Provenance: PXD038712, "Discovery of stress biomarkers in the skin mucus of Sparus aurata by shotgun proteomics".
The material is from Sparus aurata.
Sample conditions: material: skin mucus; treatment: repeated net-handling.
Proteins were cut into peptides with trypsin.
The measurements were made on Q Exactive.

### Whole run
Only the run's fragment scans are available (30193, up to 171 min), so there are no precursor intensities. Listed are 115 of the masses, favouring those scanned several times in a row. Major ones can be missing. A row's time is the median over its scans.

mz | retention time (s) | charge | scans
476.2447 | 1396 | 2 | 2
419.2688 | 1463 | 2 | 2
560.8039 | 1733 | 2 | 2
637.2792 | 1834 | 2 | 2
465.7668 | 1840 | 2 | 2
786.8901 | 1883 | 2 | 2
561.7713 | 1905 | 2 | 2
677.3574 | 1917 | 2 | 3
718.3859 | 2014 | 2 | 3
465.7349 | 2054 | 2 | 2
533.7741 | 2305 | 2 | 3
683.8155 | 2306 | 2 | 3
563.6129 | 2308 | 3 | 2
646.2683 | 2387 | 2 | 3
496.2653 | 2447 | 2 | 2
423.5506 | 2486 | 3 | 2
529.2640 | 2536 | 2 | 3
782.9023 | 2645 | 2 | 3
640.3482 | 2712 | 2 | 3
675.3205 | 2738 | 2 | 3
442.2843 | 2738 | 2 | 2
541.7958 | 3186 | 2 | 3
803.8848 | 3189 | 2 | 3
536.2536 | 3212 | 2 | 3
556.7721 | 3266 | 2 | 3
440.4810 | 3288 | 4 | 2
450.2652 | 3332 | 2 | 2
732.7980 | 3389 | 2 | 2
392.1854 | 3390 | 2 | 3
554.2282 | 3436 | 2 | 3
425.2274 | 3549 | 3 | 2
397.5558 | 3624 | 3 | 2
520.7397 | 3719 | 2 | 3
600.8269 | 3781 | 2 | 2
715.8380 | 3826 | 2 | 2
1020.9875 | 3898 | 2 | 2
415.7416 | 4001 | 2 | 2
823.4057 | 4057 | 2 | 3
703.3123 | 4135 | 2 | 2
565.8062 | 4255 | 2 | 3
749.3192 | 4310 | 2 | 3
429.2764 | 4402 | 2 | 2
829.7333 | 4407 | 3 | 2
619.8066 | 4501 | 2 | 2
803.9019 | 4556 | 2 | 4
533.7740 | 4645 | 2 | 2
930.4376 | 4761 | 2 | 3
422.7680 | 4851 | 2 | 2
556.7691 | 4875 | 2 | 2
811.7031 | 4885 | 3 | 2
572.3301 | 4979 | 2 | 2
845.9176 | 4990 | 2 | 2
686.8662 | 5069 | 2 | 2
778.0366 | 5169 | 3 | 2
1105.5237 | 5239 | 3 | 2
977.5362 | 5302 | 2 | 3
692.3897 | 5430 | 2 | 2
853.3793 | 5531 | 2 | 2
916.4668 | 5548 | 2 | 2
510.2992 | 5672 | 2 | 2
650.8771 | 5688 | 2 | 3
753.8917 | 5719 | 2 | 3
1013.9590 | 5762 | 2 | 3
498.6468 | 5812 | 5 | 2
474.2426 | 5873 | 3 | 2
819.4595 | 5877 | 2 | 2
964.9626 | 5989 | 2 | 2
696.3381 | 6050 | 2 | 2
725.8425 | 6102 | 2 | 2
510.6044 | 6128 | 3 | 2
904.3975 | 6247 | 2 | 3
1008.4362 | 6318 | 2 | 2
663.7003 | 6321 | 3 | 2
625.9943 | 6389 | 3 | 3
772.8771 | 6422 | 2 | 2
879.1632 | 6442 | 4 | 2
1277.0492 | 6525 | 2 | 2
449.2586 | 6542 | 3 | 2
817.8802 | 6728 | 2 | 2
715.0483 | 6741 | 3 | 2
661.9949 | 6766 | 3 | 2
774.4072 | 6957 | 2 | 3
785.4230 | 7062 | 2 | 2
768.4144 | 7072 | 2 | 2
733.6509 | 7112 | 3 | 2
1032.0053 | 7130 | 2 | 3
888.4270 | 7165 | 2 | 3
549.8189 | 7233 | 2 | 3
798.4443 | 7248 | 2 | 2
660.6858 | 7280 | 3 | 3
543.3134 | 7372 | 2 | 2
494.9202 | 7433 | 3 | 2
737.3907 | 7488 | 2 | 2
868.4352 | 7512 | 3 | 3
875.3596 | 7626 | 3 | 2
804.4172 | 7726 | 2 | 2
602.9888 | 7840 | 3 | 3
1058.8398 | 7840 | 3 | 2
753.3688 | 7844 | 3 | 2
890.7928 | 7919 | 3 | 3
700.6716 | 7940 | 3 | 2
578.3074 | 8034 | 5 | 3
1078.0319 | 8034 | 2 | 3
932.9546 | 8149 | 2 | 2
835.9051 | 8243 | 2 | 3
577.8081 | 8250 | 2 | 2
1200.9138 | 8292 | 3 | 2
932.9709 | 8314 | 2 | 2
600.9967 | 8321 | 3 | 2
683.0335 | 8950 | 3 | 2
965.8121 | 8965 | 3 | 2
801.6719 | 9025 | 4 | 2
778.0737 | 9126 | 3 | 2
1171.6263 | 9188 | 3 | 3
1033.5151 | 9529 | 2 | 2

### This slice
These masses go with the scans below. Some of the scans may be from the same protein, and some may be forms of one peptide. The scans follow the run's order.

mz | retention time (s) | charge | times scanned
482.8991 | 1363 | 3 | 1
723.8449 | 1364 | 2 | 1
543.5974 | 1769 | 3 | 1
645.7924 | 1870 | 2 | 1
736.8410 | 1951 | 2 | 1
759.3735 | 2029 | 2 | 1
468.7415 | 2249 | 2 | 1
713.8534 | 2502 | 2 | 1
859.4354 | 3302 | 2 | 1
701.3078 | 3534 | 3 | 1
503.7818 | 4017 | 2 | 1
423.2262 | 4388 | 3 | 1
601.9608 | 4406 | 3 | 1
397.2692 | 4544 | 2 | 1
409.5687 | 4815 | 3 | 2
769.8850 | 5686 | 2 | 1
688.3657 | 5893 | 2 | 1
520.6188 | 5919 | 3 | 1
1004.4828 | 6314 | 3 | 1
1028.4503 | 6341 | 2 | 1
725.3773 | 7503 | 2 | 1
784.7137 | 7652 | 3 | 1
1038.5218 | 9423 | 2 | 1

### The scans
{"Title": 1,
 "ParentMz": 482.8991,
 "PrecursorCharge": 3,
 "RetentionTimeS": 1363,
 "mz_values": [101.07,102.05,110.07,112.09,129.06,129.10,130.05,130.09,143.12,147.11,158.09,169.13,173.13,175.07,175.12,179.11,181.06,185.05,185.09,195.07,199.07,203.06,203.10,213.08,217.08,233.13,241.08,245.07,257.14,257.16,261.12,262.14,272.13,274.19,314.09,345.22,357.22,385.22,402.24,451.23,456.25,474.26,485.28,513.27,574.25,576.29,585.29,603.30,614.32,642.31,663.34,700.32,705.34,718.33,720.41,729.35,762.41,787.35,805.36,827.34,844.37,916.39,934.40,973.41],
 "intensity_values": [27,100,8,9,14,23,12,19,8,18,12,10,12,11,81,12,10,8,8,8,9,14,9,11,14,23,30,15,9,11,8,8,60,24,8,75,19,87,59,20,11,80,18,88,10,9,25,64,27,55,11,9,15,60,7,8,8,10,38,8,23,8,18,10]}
Peak annotations: 175.12 [y1 +R], 274.19 [y2 +V], 345.22 [y3 +A], 474.26 [y4 +E], 603.30 [y5 +E], 718.33 [y6 +D], 805.36 [y7 +S], 934.40 [y8 +E], 272.13 [b2 +RD], 385.22 [b3 +I], 513.27 [b4 +Q], 257.14 [b4^2+], 642.31 [b5 +E], 729.35 [b6 +S], 844.37 [b7 +D], 973.41 [b8 +E], 158.09 [y1-NH3], 257.16 [y2-NH3], 456.25 [y4-H2O], 585.29 [y5-H2O], 700.32 [y6-H2O], 787.35 [y7-H2O], 916.39 [y8-H2O], 827.34 [b7-NH3], 357.22 [a3], 485.28 [a4], 614.32 [a5], 175.07 [internal SD-CO], 185.05 [internal SD-H2O], 199.07 [internal ES-H2O], 203.06 [internal SD], 217.08 [internal ES], 245.07 [internal DE], 101.07 [imm Q], 102.05 [imm E], 112.09 [imm R-NH3]
Candidate sequences:
#1 RDIQESDEEAVR: confident, 99%
Source protein: a variant or close relative of Proteasome 26S subunit, non-ATPase 11b (PSMD11, A0A671XNT5)

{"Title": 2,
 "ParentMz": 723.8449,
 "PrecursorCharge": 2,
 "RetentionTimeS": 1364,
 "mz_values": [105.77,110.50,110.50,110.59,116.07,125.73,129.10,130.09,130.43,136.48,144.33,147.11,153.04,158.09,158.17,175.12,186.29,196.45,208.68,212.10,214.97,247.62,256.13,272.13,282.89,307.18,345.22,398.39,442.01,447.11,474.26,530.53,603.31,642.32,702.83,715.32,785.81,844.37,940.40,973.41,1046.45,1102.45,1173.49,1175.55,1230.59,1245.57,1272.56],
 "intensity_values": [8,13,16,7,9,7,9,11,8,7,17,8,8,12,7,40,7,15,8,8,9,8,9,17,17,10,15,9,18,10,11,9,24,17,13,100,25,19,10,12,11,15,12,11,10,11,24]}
The same neutral mass as scan 1, in a different charge state and at about the same time. Recurring here: that scan's b2, b5, b7, b8, y1, y3, y4 and y5.
Peak annotations: 175.12 [y1 +R], 345.22 [y3 +AV], 474.26 [y4 +E], 603.31 [y5 +E], 1175.55 [y10], 272.13 [b2 +RD], 642.32 [b5 +IQE], 844.37 [b7 +SD], 973.41 [b8 +E], 1102.45 [b9 +E], 1173.49 [b10 +A], 1272.56 [b11 +V], 158.09 [y1-NH3], 715.32 [precursor-NH3^2+]
Candidate sequences:
#1 RDIQESDEEAVR: confident, 99%
Source protein: a variant or close relative of Proteasome 26S subunit, non-ATPase 11b (PSMD11, A0A671XNT5)

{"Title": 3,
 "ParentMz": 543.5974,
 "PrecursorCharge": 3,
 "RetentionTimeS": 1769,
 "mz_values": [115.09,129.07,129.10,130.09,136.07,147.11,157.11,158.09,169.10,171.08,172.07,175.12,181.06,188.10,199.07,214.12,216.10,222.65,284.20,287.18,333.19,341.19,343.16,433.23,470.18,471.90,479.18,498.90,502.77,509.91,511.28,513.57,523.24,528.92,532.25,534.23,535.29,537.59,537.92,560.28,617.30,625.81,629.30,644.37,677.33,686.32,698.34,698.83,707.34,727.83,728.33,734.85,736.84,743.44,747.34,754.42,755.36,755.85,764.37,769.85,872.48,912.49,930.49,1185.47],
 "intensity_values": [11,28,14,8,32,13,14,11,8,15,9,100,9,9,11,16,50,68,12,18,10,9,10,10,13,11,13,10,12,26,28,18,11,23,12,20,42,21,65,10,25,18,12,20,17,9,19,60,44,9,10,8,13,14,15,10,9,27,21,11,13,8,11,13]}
Peak annotations: 175.12 [y1 +R], 222.65 [y3^2+ +IR], 287.18 [y4^2+ +E], 433.23 [y6^2+ +YE], 511.28 [y7^2+ +R], 625.81 [y9^2+ +ND], 707.34 [y10^2+ +Y], 471.90 [y10^3+], 764.37 [y11^2+ +N], 509.91 [y11^3+], 216.10 [b2 +TN], 1185.47 [b9], 727.83 [b11^2+ +IR], 157.11 [y1-H2O], 158.09 [y1-NH3], 502.77 [y7-NH3^2+], 560.28 [y8-NH3^2+], 617.30 [y9-NH3^2+], 698.34 [y10-H2O^2+], 698.83 [y10-NH3^2+], 755.36 [y11-H2O^2+], 755.85 [y11-NH3^2+], 199.07 [b2-NH3], 188.10 [a2], 537.59 [precursor-H2O^3+], 537.92 [precursor-NH3^3+], 136.07 [imm Y], 728.33 [b11^2+ isotope]
Candidate sequences:
#1 TNYNDRYEEIRR: confident, 99%
Source protein: 60S ribosomal protein L7a (RPL7A, A0A671W8S7)

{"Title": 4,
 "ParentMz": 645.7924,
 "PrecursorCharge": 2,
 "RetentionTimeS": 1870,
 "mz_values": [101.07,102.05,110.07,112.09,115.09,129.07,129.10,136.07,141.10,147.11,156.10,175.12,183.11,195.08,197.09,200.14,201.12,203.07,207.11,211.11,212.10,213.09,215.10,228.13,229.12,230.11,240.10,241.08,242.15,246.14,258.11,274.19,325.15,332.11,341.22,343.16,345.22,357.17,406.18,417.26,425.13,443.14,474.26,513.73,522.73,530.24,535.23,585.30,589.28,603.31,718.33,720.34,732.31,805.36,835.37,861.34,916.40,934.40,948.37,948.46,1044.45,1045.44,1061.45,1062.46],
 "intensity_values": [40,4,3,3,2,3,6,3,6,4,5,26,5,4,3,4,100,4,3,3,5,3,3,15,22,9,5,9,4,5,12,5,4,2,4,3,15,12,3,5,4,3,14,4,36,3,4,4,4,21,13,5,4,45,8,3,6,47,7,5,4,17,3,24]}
Compared with scan 2, this peptide measures about 156.11 Da lighter. Shared peaks include that scan's y1, y3, y4 and y5.
Peak annotations: 175.12 [y1 +R], 274.19 [y2 +V], 345.22 [y3 +A], 474.26 [y4 +E], 603.31 [y5 +E], 718.33 [y6 +D], 805.36 [y7 +S], 934.40 [y8 +E], 1062.46 [y9 +Q], 229.12 [b2 +DI], 357.17 [b3 +Q], 585.30 [y5-H2O], 916.40 [y8-H2O], 1044.45 [y9-H2O], 1045.44 [y9-NH3], 522.73 [y9-H2O^2+], 211.11 [b2-H2O], 201.12 [a2], 203.07 [internal SD], 230.11 [internal QE-CO], 240.10 [internal QE-H2O], 242.15 [internal IQ], 258.11 [internal QE], 332.11 [internal ESD], 101.07 [imm Q], 102.05 [imm E], 112.09 [imm R-NH3]
Candidate sequences:
#1 DIQESDEEAVR: confident, 99%
Source protein: a variant or close relative of Proteasome 26S subunit, non-ATPase 11b (PSMD11, A0A671XNT5)

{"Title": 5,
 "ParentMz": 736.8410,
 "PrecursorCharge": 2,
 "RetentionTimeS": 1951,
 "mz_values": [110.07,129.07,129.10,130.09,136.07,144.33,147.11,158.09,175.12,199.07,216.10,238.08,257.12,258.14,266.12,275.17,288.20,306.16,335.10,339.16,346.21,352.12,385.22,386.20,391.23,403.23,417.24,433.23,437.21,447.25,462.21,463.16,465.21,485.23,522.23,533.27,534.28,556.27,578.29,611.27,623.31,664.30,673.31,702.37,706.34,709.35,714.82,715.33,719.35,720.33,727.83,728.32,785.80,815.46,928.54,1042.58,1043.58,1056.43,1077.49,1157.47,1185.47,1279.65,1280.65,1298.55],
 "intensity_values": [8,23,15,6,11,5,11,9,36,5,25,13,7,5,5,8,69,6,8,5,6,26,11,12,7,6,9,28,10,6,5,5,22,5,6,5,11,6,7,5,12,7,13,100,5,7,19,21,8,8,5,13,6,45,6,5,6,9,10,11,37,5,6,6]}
Compared with scan 3, this peptide measures about 156.10 Da lighter. Recurring here: that scan's b2, b9 and y1. Shifted by that mass, divided by the ion's charge: scan 3's y7^2+ to 433.23 (y6^2+ here).
Peak annotations: 175.12 [y1 +R], 288.20 [y2 +I], 417.24 [y3 +E], 709.35 [y5 +YE], 433.23 [y6^2+ +R], 216.10 [b2 +TN], 1056.43 [b8], 1185.47 [b9 +E], 1298.55 [b10 +I], 158.09 [y1-NH3], 1077.49 [y8-NH3], 199.07 [b2-NH3], 1157.47 [a9], 727.83 [precursor-H2O^2+], 728.32 [precursor-NH3^2+], 136.07 [imm Y]
Candidate sequences:
#1 TNYNDRYEEIR: confident, 99%
Source protein: 60S ribosomal protein L7a (RPL7A, A0A671W8S7)

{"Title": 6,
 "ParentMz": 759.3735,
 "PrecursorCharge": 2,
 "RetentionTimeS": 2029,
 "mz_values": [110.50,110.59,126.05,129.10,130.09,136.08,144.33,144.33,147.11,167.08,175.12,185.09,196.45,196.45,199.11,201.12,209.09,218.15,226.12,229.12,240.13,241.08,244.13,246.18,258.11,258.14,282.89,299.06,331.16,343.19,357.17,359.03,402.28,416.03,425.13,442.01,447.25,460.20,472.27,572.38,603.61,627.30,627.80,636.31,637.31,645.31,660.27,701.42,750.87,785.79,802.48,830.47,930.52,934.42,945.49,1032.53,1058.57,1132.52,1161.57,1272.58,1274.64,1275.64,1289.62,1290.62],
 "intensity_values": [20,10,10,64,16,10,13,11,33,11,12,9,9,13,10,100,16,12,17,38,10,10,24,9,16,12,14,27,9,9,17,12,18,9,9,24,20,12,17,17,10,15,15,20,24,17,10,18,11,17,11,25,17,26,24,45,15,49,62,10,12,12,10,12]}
Against scan 4, the neutral mass is about 227.16 Da heavier. Recurring here: scan 4's b2 and b3. Moved by the same mass: that scan's y1 to 402.28 (y3 here), y3 to 572.38 (y5 here), y4 to 701.42 (y6 here), y5 to 830.47 (y7 here), y6 to 945.49 (y8 here).
Peak annotations: 147.11 [y1 +K], 246.18 [y2 +V], 402.28 [y3 +R], 572.38 [y5 +AV], 701.42 [y6 +E], 830.47 [y7 +E], 945.49 [y8 +D], 1032.53 [y9 +S], 1161.57 [y10 +E], 1289.62 [y11 +Q], 645.31 [y11^2+], 229.12 [b2 +DI], 357.17 [b3 +Q], 129.10 [y1-H2O], 130.09 [y1-NH3], 636.31 [y11-H2O^2+], 201.12 [a2], 258.11 [internal QE], 1290.62 [y11 isotope]
Candidate sequences:
#1 DIQESDEEAVRVK: confident, 99%
Source protein: a variant or close relative of Proteasome 26S subunit, non-ATPase 11b (PSMD11, A0A671XNT5)

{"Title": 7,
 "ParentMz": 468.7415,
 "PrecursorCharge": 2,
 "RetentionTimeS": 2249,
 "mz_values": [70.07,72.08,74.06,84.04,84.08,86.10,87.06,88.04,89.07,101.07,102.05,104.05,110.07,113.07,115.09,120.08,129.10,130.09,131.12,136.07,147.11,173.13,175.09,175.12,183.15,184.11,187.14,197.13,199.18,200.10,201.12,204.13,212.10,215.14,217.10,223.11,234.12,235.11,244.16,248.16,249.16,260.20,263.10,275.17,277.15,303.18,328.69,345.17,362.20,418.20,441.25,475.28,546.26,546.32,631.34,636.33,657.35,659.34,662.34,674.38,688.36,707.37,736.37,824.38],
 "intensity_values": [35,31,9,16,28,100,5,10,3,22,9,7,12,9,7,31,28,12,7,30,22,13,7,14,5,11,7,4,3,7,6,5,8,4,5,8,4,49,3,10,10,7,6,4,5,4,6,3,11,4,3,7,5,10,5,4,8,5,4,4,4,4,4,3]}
Peak annotations: 147.11 [y1 +K], 248.16 [y2 +T], 362.20 [y3 +N], 475.28 [y4 +I], 546.32 [y5 +A], 674.38 [y6 +Q], 263.10 [b2 +DF], 129.10 [y1-H2O], 130.09 [y1-NH3], 345.17 [y3-NH3], 657.35 [y6-NH3], 328.69 [y6-H2O^2+], 88.04 [a1], 235.11 [a2], 74.06 [imm T], 84.04 [imm Q-NH3], 84.08 [imm K-NH3], 86.10 [imm L/I], 87.06 [imm N], 101.07 [imm Q], 120.08 [imm F]
Candidate sequences:
#1 DFQAINTK: probable, 95%
Source protein: Rapunzel 2 (rpz2, A0A671VVZ3)

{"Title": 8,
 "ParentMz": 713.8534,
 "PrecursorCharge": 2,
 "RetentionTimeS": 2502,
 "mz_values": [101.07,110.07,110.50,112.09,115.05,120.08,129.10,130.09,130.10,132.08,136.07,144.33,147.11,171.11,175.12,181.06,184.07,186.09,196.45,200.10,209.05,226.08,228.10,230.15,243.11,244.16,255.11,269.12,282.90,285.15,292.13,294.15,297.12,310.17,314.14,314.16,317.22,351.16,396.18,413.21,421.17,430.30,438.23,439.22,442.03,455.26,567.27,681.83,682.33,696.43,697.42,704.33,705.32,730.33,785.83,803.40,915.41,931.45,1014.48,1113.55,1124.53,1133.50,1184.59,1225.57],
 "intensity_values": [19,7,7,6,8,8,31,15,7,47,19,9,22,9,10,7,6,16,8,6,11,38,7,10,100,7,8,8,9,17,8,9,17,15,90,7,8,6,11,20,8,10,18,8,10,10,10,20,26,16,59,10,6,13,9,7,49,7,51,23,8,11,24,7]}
Peak annotations: 147.11 [y1 +K], 310.17 [y2 +Y], 439.22 [y3 +E], 567.27 [y4 +Q], 730.33 [y5 +Y], 915.41 [y7 +GQ], 1014.48 [y8 +V], 1113.55 [y9 +V], 1184.59 [y10 +A], 243.11 [b2 +NQ], 314.14 [b3 +A], 413.21 [b4 +V], 129.10 [y1-H2O], 130.09 [y1-NH3], 226.08 [b2-NH3], 297.12 [b3-NH3], 396.18 [b4-NH3], 171.11 [internal AV], 186.09 [internal GQ], 200.10 [internal QA], 285.15 [internal VGQ], 292.13 [internal QY], 421.17 [internal YQE], 101.07 [imm Q], 136.07 [imm Y]
Candidate sequences:
#1 NQAVVGQYQEYK: confident, 99%
Source protein: Hexose-6-phosphate dehydrogenase/glucose 1-dehydrogenase (H6PD, A0A671WC99)

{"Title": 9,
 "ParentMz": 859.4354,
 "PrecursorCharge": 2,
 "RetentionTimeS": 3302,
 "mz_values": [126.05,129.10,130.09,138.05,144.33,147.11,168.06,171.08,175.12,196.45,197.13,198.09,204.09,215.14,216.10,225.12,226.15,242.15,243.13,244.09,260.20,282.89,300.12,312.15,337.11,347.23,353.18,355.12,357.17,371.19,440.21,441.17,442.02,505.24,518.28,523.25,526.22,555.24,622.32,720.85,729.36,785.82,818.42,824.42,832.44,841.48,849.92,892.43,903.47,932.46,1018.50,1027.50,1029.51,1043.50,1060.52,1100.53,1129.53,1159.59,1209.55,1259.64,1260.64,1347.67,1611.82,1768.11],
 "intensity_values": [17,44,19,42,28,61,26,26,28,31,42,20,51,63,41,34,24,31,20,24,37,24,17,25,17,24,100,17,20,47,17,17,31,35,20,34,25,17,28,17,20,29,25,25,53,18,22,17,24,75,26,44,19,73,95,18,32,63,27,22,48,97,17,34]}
Peak annotations: 147.11 [y1 +K], 260.20 [y2 +L], 518.28 [y4 +EE], 818.42 [y7 +SNV], 932.46 [y8 +N], 1060.52 [y9 +Q], 1159.59 [y10 +V], 1260.64 [y11 +T], 1347.67 [y12 +S], 243.13 [b2 +EL], 371.19 [b3 +Q], 129.10 [y1-H2O], 130.09 [y1-NH3], 1043.50 [y9-NH3], 729.36 [y13-H2O^2+], 225.12 [b2-H2O], 353.18 [b3-H2O], 440.21 [b4-H2O], 215.14 [a2], 198.09 [internal QS-H2O], 216.10 [internal QS], 242.15 [internal LQ]
Candidate sequences:
#1 ELQSTVQNSNVEELK: confident, 99%
Source protein: RAD50 double strand break repair protein (RAD50, A0A671V2P3)

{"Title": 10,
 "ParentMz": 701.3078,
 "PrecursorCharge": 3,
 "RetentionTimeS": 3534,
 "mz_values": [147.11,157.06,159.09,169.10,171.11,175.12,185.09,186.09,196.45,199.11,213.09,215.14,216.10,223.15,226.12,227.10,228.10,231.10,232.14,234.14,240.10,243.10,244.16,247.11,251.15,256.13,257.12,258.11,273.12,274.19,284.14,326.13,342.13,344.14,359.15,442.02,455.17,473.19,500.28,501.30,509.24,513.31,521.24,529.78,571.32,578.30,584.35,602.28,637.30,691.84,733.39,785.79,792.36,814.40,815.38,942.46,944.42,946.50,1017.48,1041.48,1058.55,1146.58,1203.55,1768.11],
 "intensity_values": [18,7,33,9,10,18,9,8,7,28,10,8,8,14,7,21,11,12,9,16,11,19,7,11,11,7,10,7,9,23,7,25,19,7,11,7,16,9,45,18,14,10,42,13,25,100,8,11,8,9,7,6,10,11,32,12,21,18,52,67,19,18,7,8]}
Peak annotations: 175.12 [y1 +R], 274.19 [y2 +V], 500.28 [y4 +PE], 571.32 [y5 +A], 815.38 [y7 +DE], 944.42 [y8 +E], 1041.48 [y9 +P], 521.24 [y9^2+], 243.10 [b2 +[Acetyl]-AE], 344.14 [b3 +T], 473.19 [b4 +E], 326.13 [b3-H2O], 455.17 [b4-H2O], 273.12 [internal QSG], 342.13 [internal PED], 359.15 [internal TEQ]
Candidate sequences:
#1 [Acetyl]-AETEQQSGSTPEDEAPEVR: confident, 99%
Source protein: Serine/threonine-protein phosphatase 2A activator (PTPA, A0A671VC13)

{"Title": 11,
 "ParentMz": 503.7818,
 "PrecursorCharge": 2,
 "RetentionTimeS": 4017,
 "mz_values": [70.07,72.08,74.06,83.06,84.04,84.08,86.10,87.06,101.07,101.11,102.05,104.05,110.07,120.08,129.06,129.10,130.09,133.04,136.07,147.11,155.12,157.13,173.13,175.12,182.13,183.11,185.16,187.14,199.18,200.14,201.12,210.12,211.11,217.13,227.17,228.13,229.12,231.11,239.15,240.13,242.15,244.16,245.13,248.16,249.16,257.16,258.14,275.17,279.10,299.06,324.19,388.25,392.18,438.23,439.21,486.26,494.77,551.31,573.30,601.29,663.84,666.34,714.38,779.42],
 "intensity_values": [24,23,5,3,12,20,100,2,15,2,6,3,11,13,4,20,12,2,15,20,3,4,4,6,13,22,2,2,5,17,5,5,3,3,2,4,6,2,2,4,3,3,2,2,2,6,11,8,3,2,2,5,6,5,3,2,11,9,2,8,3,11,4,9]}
Peak annotations: 147.11 [y1 +K], 275.17 [y2 +Q], 388.25 [y3 +L], 551.31 [y4 +Y], 666.34 [y5 +D], 779.42 [y6 +L], 228.13 [b2 +QV], 129.10 [y1-H2O], 130.09 [y1-NH3], 257.16 [y2-H2O], 258.14 [y2-NH3], 210.12 [b2-H2O], 211.11 [b2-NH3], 324.19 [b3-NH3], 438.23 [b4-H2O], 439.21 [b4-NH3], 601.29 [b5-H2O], 714.38 [b6-H2O], 101.07 [a1], 200.14 [a2], 494.77 [precursor-H2O^2+], 201.12 [internal LD-CO], 229.12 [internal LD], 242.15 [internal LQ], 279.10 [internal DY], 392.18 [internal LDY], 72.08 [imm V], 84.04 [imm Q-NH3], 84.08 [imm K-NH3], 86.10 [imm L/I], 101.11 [imm K], 136.07 [imm Y]
Candidate sequences:
#1 QVLDYLQK: confident, 99%
Source protein: Cytosolic non-specific dipeptidase (CNDP2, A0A671W6L7)

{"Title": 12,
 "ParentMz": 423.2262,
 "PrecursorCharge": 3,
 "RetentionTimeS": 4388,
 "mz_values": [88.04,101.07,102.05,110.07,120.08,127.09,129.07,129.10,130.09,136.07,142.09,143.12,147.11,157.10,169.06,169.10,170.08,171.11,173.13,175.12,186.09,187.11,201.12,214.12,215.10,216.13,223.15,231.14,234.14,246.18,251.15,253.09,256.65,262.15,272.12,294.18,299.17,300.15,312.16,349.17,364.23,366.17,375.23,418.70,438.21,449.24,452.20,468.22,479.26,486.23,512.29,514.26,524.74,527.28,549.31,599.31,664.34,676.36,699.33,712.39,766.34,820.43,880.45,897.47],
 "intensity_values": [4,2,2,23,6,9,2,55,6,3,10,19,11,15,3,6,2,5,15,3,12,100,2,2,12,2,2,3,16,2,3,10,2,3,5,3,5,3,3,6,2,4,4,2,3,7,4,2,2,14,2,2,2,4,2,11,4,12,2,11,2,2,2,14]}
Peak annotations: 147.11 [y1 +K], 234.14 [y2 +S], 349.17 [y3 +D], 486.23 [y4 +H], 599.31 [y5 +L], 712.39 [y6 +L], 897.47 [y8 +GQ], 449.24 [y8^2+], 527.28 [y10^2+ +GV], 215.10 [b2 +DV], 272.12 [b3 +G], 129.10 [y1-H2O], 130.09 [y1-NH3], 216.13 [y2-H2O], 468.22 [y4-H2O], 880.45 [y8-NH3], 88.04 [a1], 187.11 [a2], 157.10 [internal VG], 186.09 [internal GQ], 214.12 [internal GVG], 223.15 [internal LH-CO], 251.15 [internal LH], 253.09 [internal HD], 299.17 [internal GQL], 364.23 [internal LLH], 366.17 [internal LHD], 479.26 [internal LLHD], 101.07 [imm Q], 110.07 [imm H]
Candidate sequences:
#1 DVGVGQLLHDSK: confident, 99%
Source protein: Cytosolic non-specific dipeptidase (CNDP2, A0A671W6L7)
Probable co-eluting peptide: LREDHDHIYHLSR, 4+, precursor 423.47. Ions: 175.12 [y1], 262.15 [y2], 375.23 [y3], 512.29 [y4], 514.26 [b4], 766.34 [b6]

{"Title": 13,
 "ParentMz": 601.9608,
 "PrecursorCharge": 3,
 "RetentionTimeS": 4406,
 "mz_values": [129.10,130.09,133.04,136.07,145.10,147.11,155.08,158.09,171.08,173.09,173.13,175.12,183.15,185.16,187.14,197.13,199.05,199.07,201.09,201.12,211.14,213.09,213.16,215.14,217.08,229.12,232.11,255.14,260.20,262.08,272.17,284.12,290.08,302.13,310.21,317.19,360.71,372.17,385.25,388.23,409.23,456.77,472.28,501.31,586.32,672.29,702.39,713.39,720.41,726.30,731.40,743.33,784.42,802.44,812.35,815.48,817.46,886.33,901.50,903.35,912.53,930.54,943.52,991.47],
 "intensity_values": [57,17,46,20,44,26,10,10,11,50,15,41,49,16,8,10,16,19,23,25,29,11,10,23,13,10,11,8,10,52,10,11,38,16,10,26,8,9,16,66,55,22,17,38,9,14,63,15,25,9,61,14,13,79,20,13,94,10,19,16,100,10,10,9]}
Peak annotations: 175.12 [y1 +R], 317.19 [y3 +AA], 388.23 [y4 +A], 501.31 [y5 +L], 731.40 [y7 +ET], 802.44 [y8 +A], 901.50 [y9 +V], 201.12 [b2 +VT], 672.29 [b6], 743.33 [b7 +A], 903.35 [b8 +C[Carbamidomethyl]], 158.09 [y1-NH3], 713.39 [y7-H2O], 784.42 [y8-H2O], 726.30 [b7-NH3], 886.33 [b8-NH3], 173.13 [a2], 284.12 [internal AET-H2O], 302.13 [internal AET], 133.04 [imm C(cam)]
Candidate sequences:
#1 VTQNNDAC[Carbamidomethyl]VAETLAAAR: confident, 99%
Source protein: Selenoprotein J (selenoj, A0A671Y2R8)
Probable co-eluting peptide: C[Carbamidomethyl]EPIVMTVPR, 2+, precursor 601.31. Ions: 272.17 [y2], 290.08 [b2], 472.28 [y4], 702.39 [y6], 815.48 [y7], 912.53 [y8]

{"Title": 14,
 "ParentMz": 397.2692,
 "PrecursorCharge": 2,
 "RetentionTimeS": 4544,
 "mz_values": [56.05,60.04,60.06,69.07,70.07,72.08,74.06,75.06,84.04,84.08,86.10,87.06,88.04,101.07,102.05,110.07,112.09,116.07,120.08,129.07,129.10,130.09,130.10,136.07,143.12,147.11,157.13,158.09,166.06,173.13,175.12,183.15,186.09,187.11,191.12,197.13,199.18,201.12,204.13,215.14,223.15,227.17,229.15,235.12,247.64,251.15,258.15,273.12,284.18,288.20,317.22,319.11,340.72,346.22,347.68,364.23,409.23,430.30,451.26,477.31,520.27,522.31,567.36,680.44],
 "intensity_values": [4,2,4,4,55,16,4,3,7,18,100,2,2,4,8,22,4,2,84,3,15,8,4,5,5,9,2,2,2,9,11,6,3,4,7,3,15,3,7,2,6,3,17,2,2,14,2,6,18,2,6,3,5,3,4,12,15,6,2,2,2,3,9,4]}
Peak annotations: 147.11 [y1 +K], 204.13 [y2 +G], 317.22 [y3 +L], 430.30 [y4 +L], 567.36 [y5 +H], 284.18 [y5^2+], 680.44 [y6 +L], 340.72 [y6^2+], 227.17 [b2 +IL], 364.23 [b3 +H], 477.31 [b4 +L], 129.10 [y1-H2O], 130.09 [y1-NH3], 187.11 [y2-NH3], 346.22 [b3-H2O], 199.18 [a2], 84.08 [imm K-NH3], 86.10 [imm L/I], 110.07 [imm H]
Candidate sequences:
#1 ILHLLGK: confident, 99%
Source protein: Coatomer subunit gamma (COPG2, A0A671Z1E9)

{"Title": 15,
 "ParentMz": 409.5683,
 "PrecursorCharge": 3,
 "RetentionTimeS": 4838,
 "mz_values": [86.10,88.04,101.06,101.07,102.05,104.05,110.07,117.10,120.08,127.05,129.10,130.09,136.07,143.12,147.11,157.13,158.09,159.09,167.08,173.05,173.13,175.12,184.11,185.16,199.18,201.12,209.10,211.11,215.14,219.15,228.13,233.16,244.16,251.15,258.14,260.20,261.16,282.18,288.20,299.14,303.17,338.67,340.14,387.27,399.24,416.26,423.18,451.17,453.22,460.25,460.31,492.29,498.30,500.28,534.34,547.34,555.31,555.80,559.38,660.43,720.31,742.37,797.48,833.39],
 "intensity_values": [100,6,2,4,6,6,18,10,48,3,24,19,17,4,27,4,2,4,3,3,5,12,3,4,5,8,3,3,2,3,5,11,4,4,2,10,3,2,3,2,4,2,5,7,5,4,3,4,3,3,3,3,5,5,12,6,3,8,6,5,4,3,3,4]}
Peak annotations: 147.11 [y1 +K], 260.20 [y2 +I], 460.31 [y4 +SL], 547.34 [y5 +S], 660.43 [y6 +I], 797.48 [y7 +H], 399.24 [y7^2+], 500.28 [y9^2+ +MA], 228.13 [b2 +VQ], 129.10 [y1-H2O], 130.09 [y1-NH3], 555.31 [y10-H2O^2+], 555.80 [y10-NH3^2+], 211.11 [b2-NH3], 173.13 [internal IS-CO], 201.12 [internal IS], 209.10 [internal AH], 251.15 [internal HI], 340.14 [internal MAH], 453.22 [internal MAHI], 86.10 [imm L/I], 101.07 [imm Q], 104.05 [imm M], 110.07 [imm H]
Candidate sequences:
#1 VQMAHISSLIK: confident, 99%
Source protein: a variant or close relative of Proteasome 26S subunit, non-ATPase 11b (PSMD11, A0A671XNT5)

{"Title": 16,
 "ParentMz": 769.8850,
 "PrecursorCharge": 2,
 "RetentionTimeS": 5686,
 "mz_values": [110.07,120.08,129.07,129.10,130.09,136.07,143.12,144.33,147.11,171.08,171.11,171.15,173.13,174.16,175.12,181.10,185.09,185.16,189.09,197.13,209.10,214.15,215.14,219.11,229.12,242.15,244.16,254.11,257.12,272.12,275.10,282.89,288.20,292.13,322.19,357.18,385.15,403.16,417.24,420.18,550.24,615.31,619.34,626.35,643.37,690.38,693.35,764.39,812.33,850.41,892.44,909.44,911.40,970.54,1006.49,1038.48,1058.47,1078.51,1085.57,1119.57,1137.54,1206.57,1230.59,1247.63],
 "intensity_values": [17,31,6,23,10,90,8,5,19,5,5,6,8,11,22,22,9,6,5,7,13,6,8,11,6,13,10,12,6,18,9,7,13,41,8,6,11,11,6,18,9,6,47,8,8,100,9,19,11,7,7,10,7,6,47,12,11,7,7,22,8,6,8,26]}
Peak annotations: 175.12 [y1 +R], 288.20 [y2 +L], 417.24 [y3 +E], 693.35 [y5 +FE], 764.39 [y6 +A], 892.44 [y7 +Q], 1006.49 [y8 +N], 1119.57 [y9 +I], 1247.63 [y10 +Q], 292.13 [b2 +YQ], 420.18 [b3 +Q], 1230.59 [y10-NH3], 615.31 [y10-H2O^2+], 275.10 [b2-NH3], 403.16 [b3-NH3], 214.15 [internal QI-CO], 219.11 [internal AF], 242.15 [internal QI], 257.12 [internal QQ], 120.08 [imm F], 136.07 [imm Y]
Candidate sequences:
#1 YQQINQAFEELR: confident, 99%
Source protein: Signal transducer and activator of transcription (stat5a, A0A671XXQ2)

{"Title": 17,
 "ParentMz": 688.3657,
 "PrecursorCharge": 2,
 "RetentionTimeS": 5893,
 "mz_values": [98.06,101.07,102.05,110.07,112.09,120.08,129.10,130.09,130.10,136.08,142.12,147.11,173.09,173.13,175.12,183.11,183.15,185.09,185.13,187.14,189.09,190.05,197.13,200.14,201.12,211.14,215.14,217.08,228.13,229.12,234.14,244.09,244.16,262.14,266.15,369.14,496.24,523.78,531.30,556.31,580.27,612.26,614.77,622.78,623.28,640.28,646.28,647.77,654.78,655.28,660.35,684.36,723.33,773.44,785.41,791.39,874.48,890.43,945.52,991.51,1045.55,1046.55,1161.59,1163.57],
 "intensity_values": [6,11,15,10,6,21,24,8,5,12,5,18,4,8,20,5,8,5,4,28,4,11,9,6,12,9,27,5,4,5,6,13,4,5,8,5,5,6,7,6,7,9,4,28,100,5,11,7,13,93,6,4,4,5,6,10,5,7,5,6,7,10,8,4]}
Peak annotations: 147.11 [y1 +K], 262.14 [y2 +D], 660.35 [y6], 773.44 [y7 +I], 874.48 [y8 +T], 945.52 [y9 +A], 1161.59 [y11 +SE], 215.14 [b2 +LT], 129.10 [y1-H2O], 130.09 [y1-NH3], 197.13 [b2-H2O], 187.14 [a2], 102.05 [imm E]
Candidate sequences:
#1 LTSEATIADVLDK: probable, 90%
Source protein: Peroxisomal multifunctional enzyme type 2 (HSD17B4, A0A671UV56)

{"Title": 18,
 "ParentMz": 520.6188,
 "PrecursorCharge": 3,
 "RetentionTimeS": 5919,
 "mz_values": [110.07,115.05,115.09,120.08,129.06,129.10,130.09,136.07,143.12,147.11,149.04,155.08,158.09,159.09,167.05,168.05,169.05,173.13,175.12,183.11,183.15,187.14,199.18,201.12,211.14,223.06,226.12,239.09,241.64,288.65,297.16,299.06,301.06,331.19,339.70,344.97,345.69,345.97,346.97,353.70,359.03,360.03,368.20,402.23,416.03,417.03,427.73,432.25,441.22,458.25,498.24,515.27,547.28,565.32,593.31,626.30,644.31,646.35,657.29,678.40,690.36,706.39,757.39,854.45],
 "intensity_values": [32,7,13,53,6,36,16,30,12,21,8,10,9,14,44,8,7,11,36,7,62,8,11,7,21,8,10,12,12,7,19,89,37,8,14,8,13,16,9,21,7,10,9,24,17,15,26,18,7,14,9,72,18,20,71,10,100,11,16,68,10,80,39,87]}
Peak annotations: 175.12 [y1 +R], 458.25 [y3 +PW], 515.27 [y4 +G], 644.31 [y5 +E], 757.39 [y6 +I], 854.45 [y7 +P], 427.73 [y7^2+], 115.05 [b2 +GG], 368.20 [b4 +PR], 593.31 [b6 +PQ], 297.16 [b6^2+], 706.39 [b7 +L], 353.70 [b7^2+], 402.23 [b8^2+ +P], 158.09 [y1-NH3], 441.22 [y3-NH3], 498.24 [y4-NH3], 626.30 [y5-H2O], 288.65 [b6-NH3^2+], 565.32 [a6], 678.40 [a7], 155.08 [internal GP], 183.15 [internal LP-CO], 211.14 [internal LP], 226.12 [internal PQ], 159.09 [imm W]
Candidate sequences:
#1 GGPRPQLPIEGPWR: confident, 99%
Source protein: Selenoprotein J (selenoj, A0A671Y2R8)

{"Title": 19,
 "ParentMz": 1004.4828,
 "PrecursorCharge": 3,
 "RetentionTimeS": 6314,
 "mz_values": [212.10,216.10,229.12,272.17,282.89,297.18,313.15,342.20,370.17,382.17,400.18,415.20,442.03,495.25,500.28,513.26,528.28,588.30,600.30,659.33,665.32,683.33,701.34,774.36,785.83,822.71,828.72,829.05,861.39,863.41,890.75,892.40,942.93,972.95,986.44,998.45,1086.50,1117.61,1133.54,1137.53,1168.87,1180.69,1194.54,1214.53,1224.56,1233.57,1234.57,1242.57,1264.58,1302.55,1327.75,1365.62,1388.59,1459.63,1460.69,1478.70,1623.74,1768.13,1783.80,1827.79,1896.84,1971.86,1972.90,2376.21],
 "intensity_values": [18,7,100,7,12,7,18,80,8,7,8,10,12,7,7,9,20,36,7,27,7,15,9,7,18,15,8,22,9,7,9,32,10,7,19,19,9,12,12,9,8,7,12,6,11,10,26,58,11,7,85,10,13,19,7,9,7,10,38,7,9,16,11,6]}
Peak annotations: 588.30 [y5], 659.33 [y6 +A], 774.36 [y7 +D], 861.39 [y8 +S], 998.45 [y9 +H], 1214.53 [y11 +SE], 1388.59 [y13 +SS], 1459.63 [y14 +A], 1783.80 [y17 +PVQ], 892.40 [y17^2+], 942.93 [y18^2+ +T], 1971.86 [y19 +S], 986.44 [y19^2+], 1086.50 [y21^2+ +SL], 1242.57 [y24^2+ +PNT], 890.75 [y25^3+ +W], 229.12 [b2 +DI], 342.20 [b3 +L], 528.28 [b4 +W], 785.83 [y15-NH3^2+], 1233.57 [y24-H2O^2+], 500.28 [a4], 212.10 [internal PN], 216.10 [internal NT], 313.15 [internal PNT], 400.18 [internal PNTS], 513.26 [internal PNTSL]
Candidate sequences:
#1 DILWPNTSLSTPVQASSSEHSDAPSQEK: confident, 99%
Source protein: Caspase-8-like (LOC115573378, A0A671WWF6)
Probable co-eluting peptide: ISEAMLTMNDNIESINSK, 2+, precursor 1005.48. Ions: 1133.54 [y10], 1264.58 [y11], 1365.62 [y12], 1478.70 [y13]

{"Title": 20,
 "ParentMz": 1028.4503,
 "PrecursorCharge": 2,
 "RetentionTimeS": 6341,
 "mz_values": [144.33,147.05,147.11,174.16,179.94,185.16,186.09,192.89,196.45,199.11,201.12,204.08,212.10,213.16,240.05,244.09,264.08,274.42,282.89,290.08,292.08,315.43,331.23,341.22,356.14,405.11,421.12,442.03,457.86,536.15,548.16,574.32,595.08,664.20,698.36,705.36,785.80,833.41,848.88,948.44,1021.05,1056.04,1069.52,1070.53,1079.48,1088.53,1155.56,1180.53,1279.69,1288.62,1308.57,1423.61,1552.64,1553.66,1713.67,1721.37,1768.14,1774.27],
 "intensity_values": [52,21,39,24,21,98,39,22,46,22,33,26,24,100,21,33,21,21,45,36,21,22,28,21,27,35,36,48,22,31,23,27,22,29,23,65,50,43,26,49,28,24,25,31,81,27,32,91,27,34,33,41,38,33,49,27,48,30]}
Peak annotations: 147.11 [y1 +K], 331.23 [y3 +AL], 574.32 [y5 +DQ], 705.36 [y6 +M], 833.41 [y7 +Q], 948.44 [y8 +D], 1079.48 [y9 +M], 1180.53 [y10 +T], 1308.57 [y11 +Q], 1423.61 [y12 +D], 1552.64 [y13 +E], 213.16 [b2 +VL], 185.16 [a2], 405.11 [internal C[Carbamidomethyl]ED], 421.12 [internal MC[Carbamidomethyl]E], 536.15 [internal MC[Carbamidomethyl]ED]
Candidate sequences:
#1 VLMC[Carbamidomethyl]EDQTMDQMDQALK: confident, 99%
Source protein: Caspase-8-like (LOC115573378, A0A671WWF6)

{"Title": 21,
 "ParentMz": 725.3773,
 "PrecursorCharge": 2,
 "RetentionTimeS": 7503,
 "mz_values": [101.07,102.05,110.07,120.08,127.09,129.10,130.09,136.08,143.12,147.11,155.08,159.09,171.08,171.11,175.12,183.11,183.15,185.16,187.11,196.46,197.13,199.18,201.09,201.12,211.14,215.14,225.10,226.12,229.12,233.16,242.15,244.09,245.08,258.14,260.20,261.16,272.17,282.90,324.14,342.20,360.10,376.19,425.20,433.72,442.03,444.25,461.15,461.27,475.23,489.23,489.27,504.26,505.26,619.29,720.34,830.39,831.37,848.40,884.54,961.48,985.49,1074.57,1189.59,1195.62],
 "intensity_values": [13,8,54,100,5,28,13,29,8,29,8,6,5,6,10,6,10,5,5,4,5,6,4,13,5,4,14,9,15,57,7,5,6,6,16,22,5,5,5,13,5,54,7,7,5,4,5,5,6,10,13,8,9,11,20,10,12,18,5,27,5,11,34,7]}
Peak annotations: 147.11 [y1 +K], 260.20 [y2 +I], 504.26 [y4 +ED], 619.29 [y5 +D], 720.34 [y6 +T], 848.40 [y7 +Q], 961.48 [y8 +L], 1074.57 [y9 +L], 1189.59 [y10 +D], 261.16 [b2 +FL], 376.19 [b3 +D], 489.27 [b4 +L], 129.10 [y1-H2O], 130.09 [y1-NH3], 830.39 [y7-H2O], 831.37 [y7-NH3], 233.16 [a2], 461.27 [a4], 201.12 [internal LD-CO], 229.12 [internal LD], 242.15 [internal LQ], 245.08 [internal DE], 342.20 [internal LDL], 360.10 [internal DED], 461.15 [internal TDED], 101.07 [imm Q], 102.05 [imm E], 120.08 [imm F]
Candidate sequences:
#1 FLDLLQTDEDIK: confident, 99%
Source protein: Caspase-8-like (LOC115573378, A0A671WWF6)

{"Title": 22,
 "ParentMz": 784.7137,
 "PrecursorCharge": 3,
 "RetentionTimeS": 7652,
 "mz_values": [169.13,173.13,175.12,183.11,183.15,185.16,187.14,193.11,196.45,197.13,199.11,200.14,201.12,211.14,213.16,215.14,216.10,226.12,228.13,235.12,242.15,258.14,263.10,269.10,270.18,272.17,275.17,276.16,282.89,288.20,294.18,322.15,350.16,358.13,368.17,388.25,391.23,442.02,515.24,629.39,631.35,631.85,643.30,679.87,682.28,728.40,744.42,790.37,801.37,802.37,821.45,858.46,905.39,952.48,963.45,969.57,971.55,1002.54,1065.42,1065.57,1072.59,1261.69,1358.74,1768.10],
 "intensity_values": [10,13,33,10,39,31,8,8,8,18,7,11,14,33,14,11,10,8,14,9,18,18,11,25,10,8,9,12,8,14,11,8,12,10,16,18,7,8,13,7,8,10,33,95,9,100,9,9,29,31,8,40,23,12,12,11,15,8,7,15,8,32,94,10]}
Peak annotations: 275.17 [y2 +QK], 388.25 [y3 +L], 629.39 [y5 +QL], 744.42 [y6 +D], 858.46 [y7 +N], 971.55 [y8 +L], 1072.59 [y9 +T], 269.10 [b2 +HM], 368.17 [b3 +V], 515.24 [b4 +F], 643.30 [b5 +Q], 322.15 [b5^2+], 790.37 [b6 +F], 905.39 [b7 +D], 1065.42 [b8 +C[Carbamidomethyl]], 258.14 [y2-NH3], 350.16 [b3-H2O], 682.28 [b11-H2O^2+], 358.13 [internal NDQ]
Candidate sequences:
#1 HMVFQFDC[Carbamidomethyl]TNTLNDQLLQK: probable, 90%
Source protein: Coatomer subunit gamma (COPG2, A0A671Z1E9)

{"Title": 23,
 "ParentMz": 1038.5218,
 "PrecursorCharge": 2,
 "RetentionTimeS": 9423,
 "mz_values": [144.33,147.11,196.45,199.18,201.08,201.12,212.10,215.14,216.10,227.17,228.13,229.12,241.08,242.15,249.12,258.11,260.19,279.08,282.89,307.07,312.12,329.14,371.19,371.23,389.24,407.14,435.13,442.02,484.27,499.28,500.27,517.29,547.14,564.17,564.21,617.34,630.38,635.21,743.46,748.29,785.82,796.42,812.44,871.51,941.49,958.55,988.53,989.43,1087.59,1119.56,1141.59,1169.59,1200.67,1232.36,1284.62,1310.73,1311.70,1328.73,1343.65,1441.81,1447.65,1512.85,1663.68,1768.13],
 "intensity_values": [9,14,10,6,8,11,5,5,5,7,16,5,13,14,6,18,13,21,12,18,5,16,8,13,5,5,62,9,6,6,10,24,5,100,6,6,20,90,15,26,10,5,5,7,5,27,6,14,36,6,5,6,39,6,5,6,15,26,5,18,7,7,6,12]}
Peak annotations: 147.11 [y1 +K], 260.19 [y2 +L], 389.24 [y3 +E], 517.29 [y4 +Q], 630.38 [y5 +L], 743.46 [y6 +L], 871.51 [y7 +Q], 958.55 [y8 +S], 1087.59 [y9 +E], 1200.67 [y10 +L], 1328.73 [y11 +Q], 1441.81 [y12 +L], 1512.85 [y13 +A], 307.07 [b2 +C[Pyro-carbamidomethyl]Y], 435.13 [b3 +Q], 564.17 [b4 +E], 635.21 [b5 +A], 748.29 [b6 +L], 989.43 [b8 +QL], 371.23 [y3-H2O], 499.28 [y4-H2O], 500.27 [y4-NH3], 1310.73 [y11-H2O], 1311.70 [y11-NH3], 812.44 [y14-H2O^2+], 547.14 [b4-NH3], 279.08 [a2], 407.14 [a3], 199.18 [internal LL-CO], 201.08 [internal EA], 216.10 [internal SQ], 227.17 [internal LL], 242.15 [internal LQ], 258.11 [internal QE], 329.14 [internal QEA], 371.19 [internal QLE], 484.27 [internal LQLE]
Candidate sequences:
#1 C[Pyro-carbamidomethyl]YQEALQLESQLLQELK: likely, 75%
Source protein: a variant or close relative of Proteasome 26S subunit, non-ATPase 11b (PSMD11, A0A671XNT5), if the peptide is right

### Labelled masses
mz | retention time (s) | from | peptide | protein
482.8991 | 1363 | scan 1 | RDIQESDEEAVR | a variant or close relative of PSMD11
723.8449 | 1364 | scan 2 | RDIQESDEEAVR | a variant or close relative of PSMD11
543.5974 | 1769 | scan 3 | TNYNDRYEEIRR | RPL7A
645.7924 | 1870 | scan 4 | DIQESDEEAVR | a variant or close relative of PSMD11
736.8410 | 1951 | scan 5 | TNYNDRYEEIR | RPL7A
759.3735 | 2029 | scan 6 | DIQESDEEAVRVK | a variant or close relative of PSMD11
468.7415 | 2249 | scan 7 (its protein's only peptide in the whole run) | DFQAINTK | rpz2 (rests on one peptide)
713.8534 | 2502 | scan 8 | NQAVVGQYQEYK | H6PD
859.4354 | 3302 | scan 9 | ELQSTVQNSNVEELK | RAD50
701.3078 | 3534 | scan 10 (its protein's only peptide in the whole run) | [Acetyl]-AETEQQSGSTPEDEAPEVR | PTPA (rests on one peptide)
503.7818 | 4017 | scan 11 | QVLDYLQK | CNDP2
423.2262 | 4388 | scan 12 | DVGVGQLLHDSK | CNDP2
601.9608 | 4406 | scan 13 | VTQNNDAC[Carbamidomethyl]VAETLAAAR | selenoj
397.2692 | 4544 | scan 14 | ILHLLGK | COPG2
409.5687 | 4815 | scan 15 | VQMAHISSLIK | a variant or close relative of PSMD11
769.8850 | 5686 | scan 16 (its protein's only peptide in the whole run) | YQQINQAFEELR | stat5a (rests on one peptide)
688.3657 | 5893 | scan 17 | LTSEATIADVLDK | HSD17B4
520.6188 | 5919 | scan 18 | GGPRPQLPIEGPWR | selenoj
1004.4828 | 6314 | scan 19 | DILWPNTSLSTPVQASSSEHSDAPSQEK | Caspase-8-like (A0A671WWF6)
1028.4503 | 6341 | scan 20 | VLMC[Carbamidomethyl]EDQTMDQMDQALK | Caspase-8-like (A0A671WWF6)
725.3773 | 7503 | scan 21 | FLDLLQTDEDIK | Caspase-8-like (A0A671WWF6)
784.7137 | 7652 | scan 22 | HMVFQFDC[Carbamidomethyl]TNTLNDQLLQK | COPG2
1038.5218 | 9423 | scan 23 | C[Pyro-carbamidomethyl]YQEALQLESQLLQELK (uncertain) | a variant or close relative of PSMD11, if the peptide is right

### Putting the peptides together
- Scans 1, 2, 4, 6 and 15: 4 peptides of Proteasome 26S subunit, non-ATPase 11b (PSMD11, A0A671XNT5) or of its close relatives. Scan 23 may belong here too.
- Scans 3 and 5: 2 peptides of 60S ribosomal protein L7a (RPL7A, A0A671W8S7). These scans cover residues 224-235 of its 266 residues.
- Scans 11 and 12: 2 peptides of Cytosolic non-specific dipeptidase (CNDP2, A0A671W6L7). These scans cover residues 290-301 and 356-363 of its 474 residues.
- Scans 13 and 18: 2 peptides of Selenoprotein J (selenoj, A0A671Y2R8). These scans cover residues 114-127 and 182-198 of its 318 residues.
- Scans 14 and 22: 2 peptides of Coatomer subunit gamma (COPG2, A0A671Z1E9). These scans cover residues 455-461 and 657-675 of its 873 residues.
- Scans 19, 20 and 21: 3 peptides of Caspase-8-like (LOC115573378, A0A671WWF6). These scans cover residues 73-84, 92-119 and 172-188 of its 407 residues.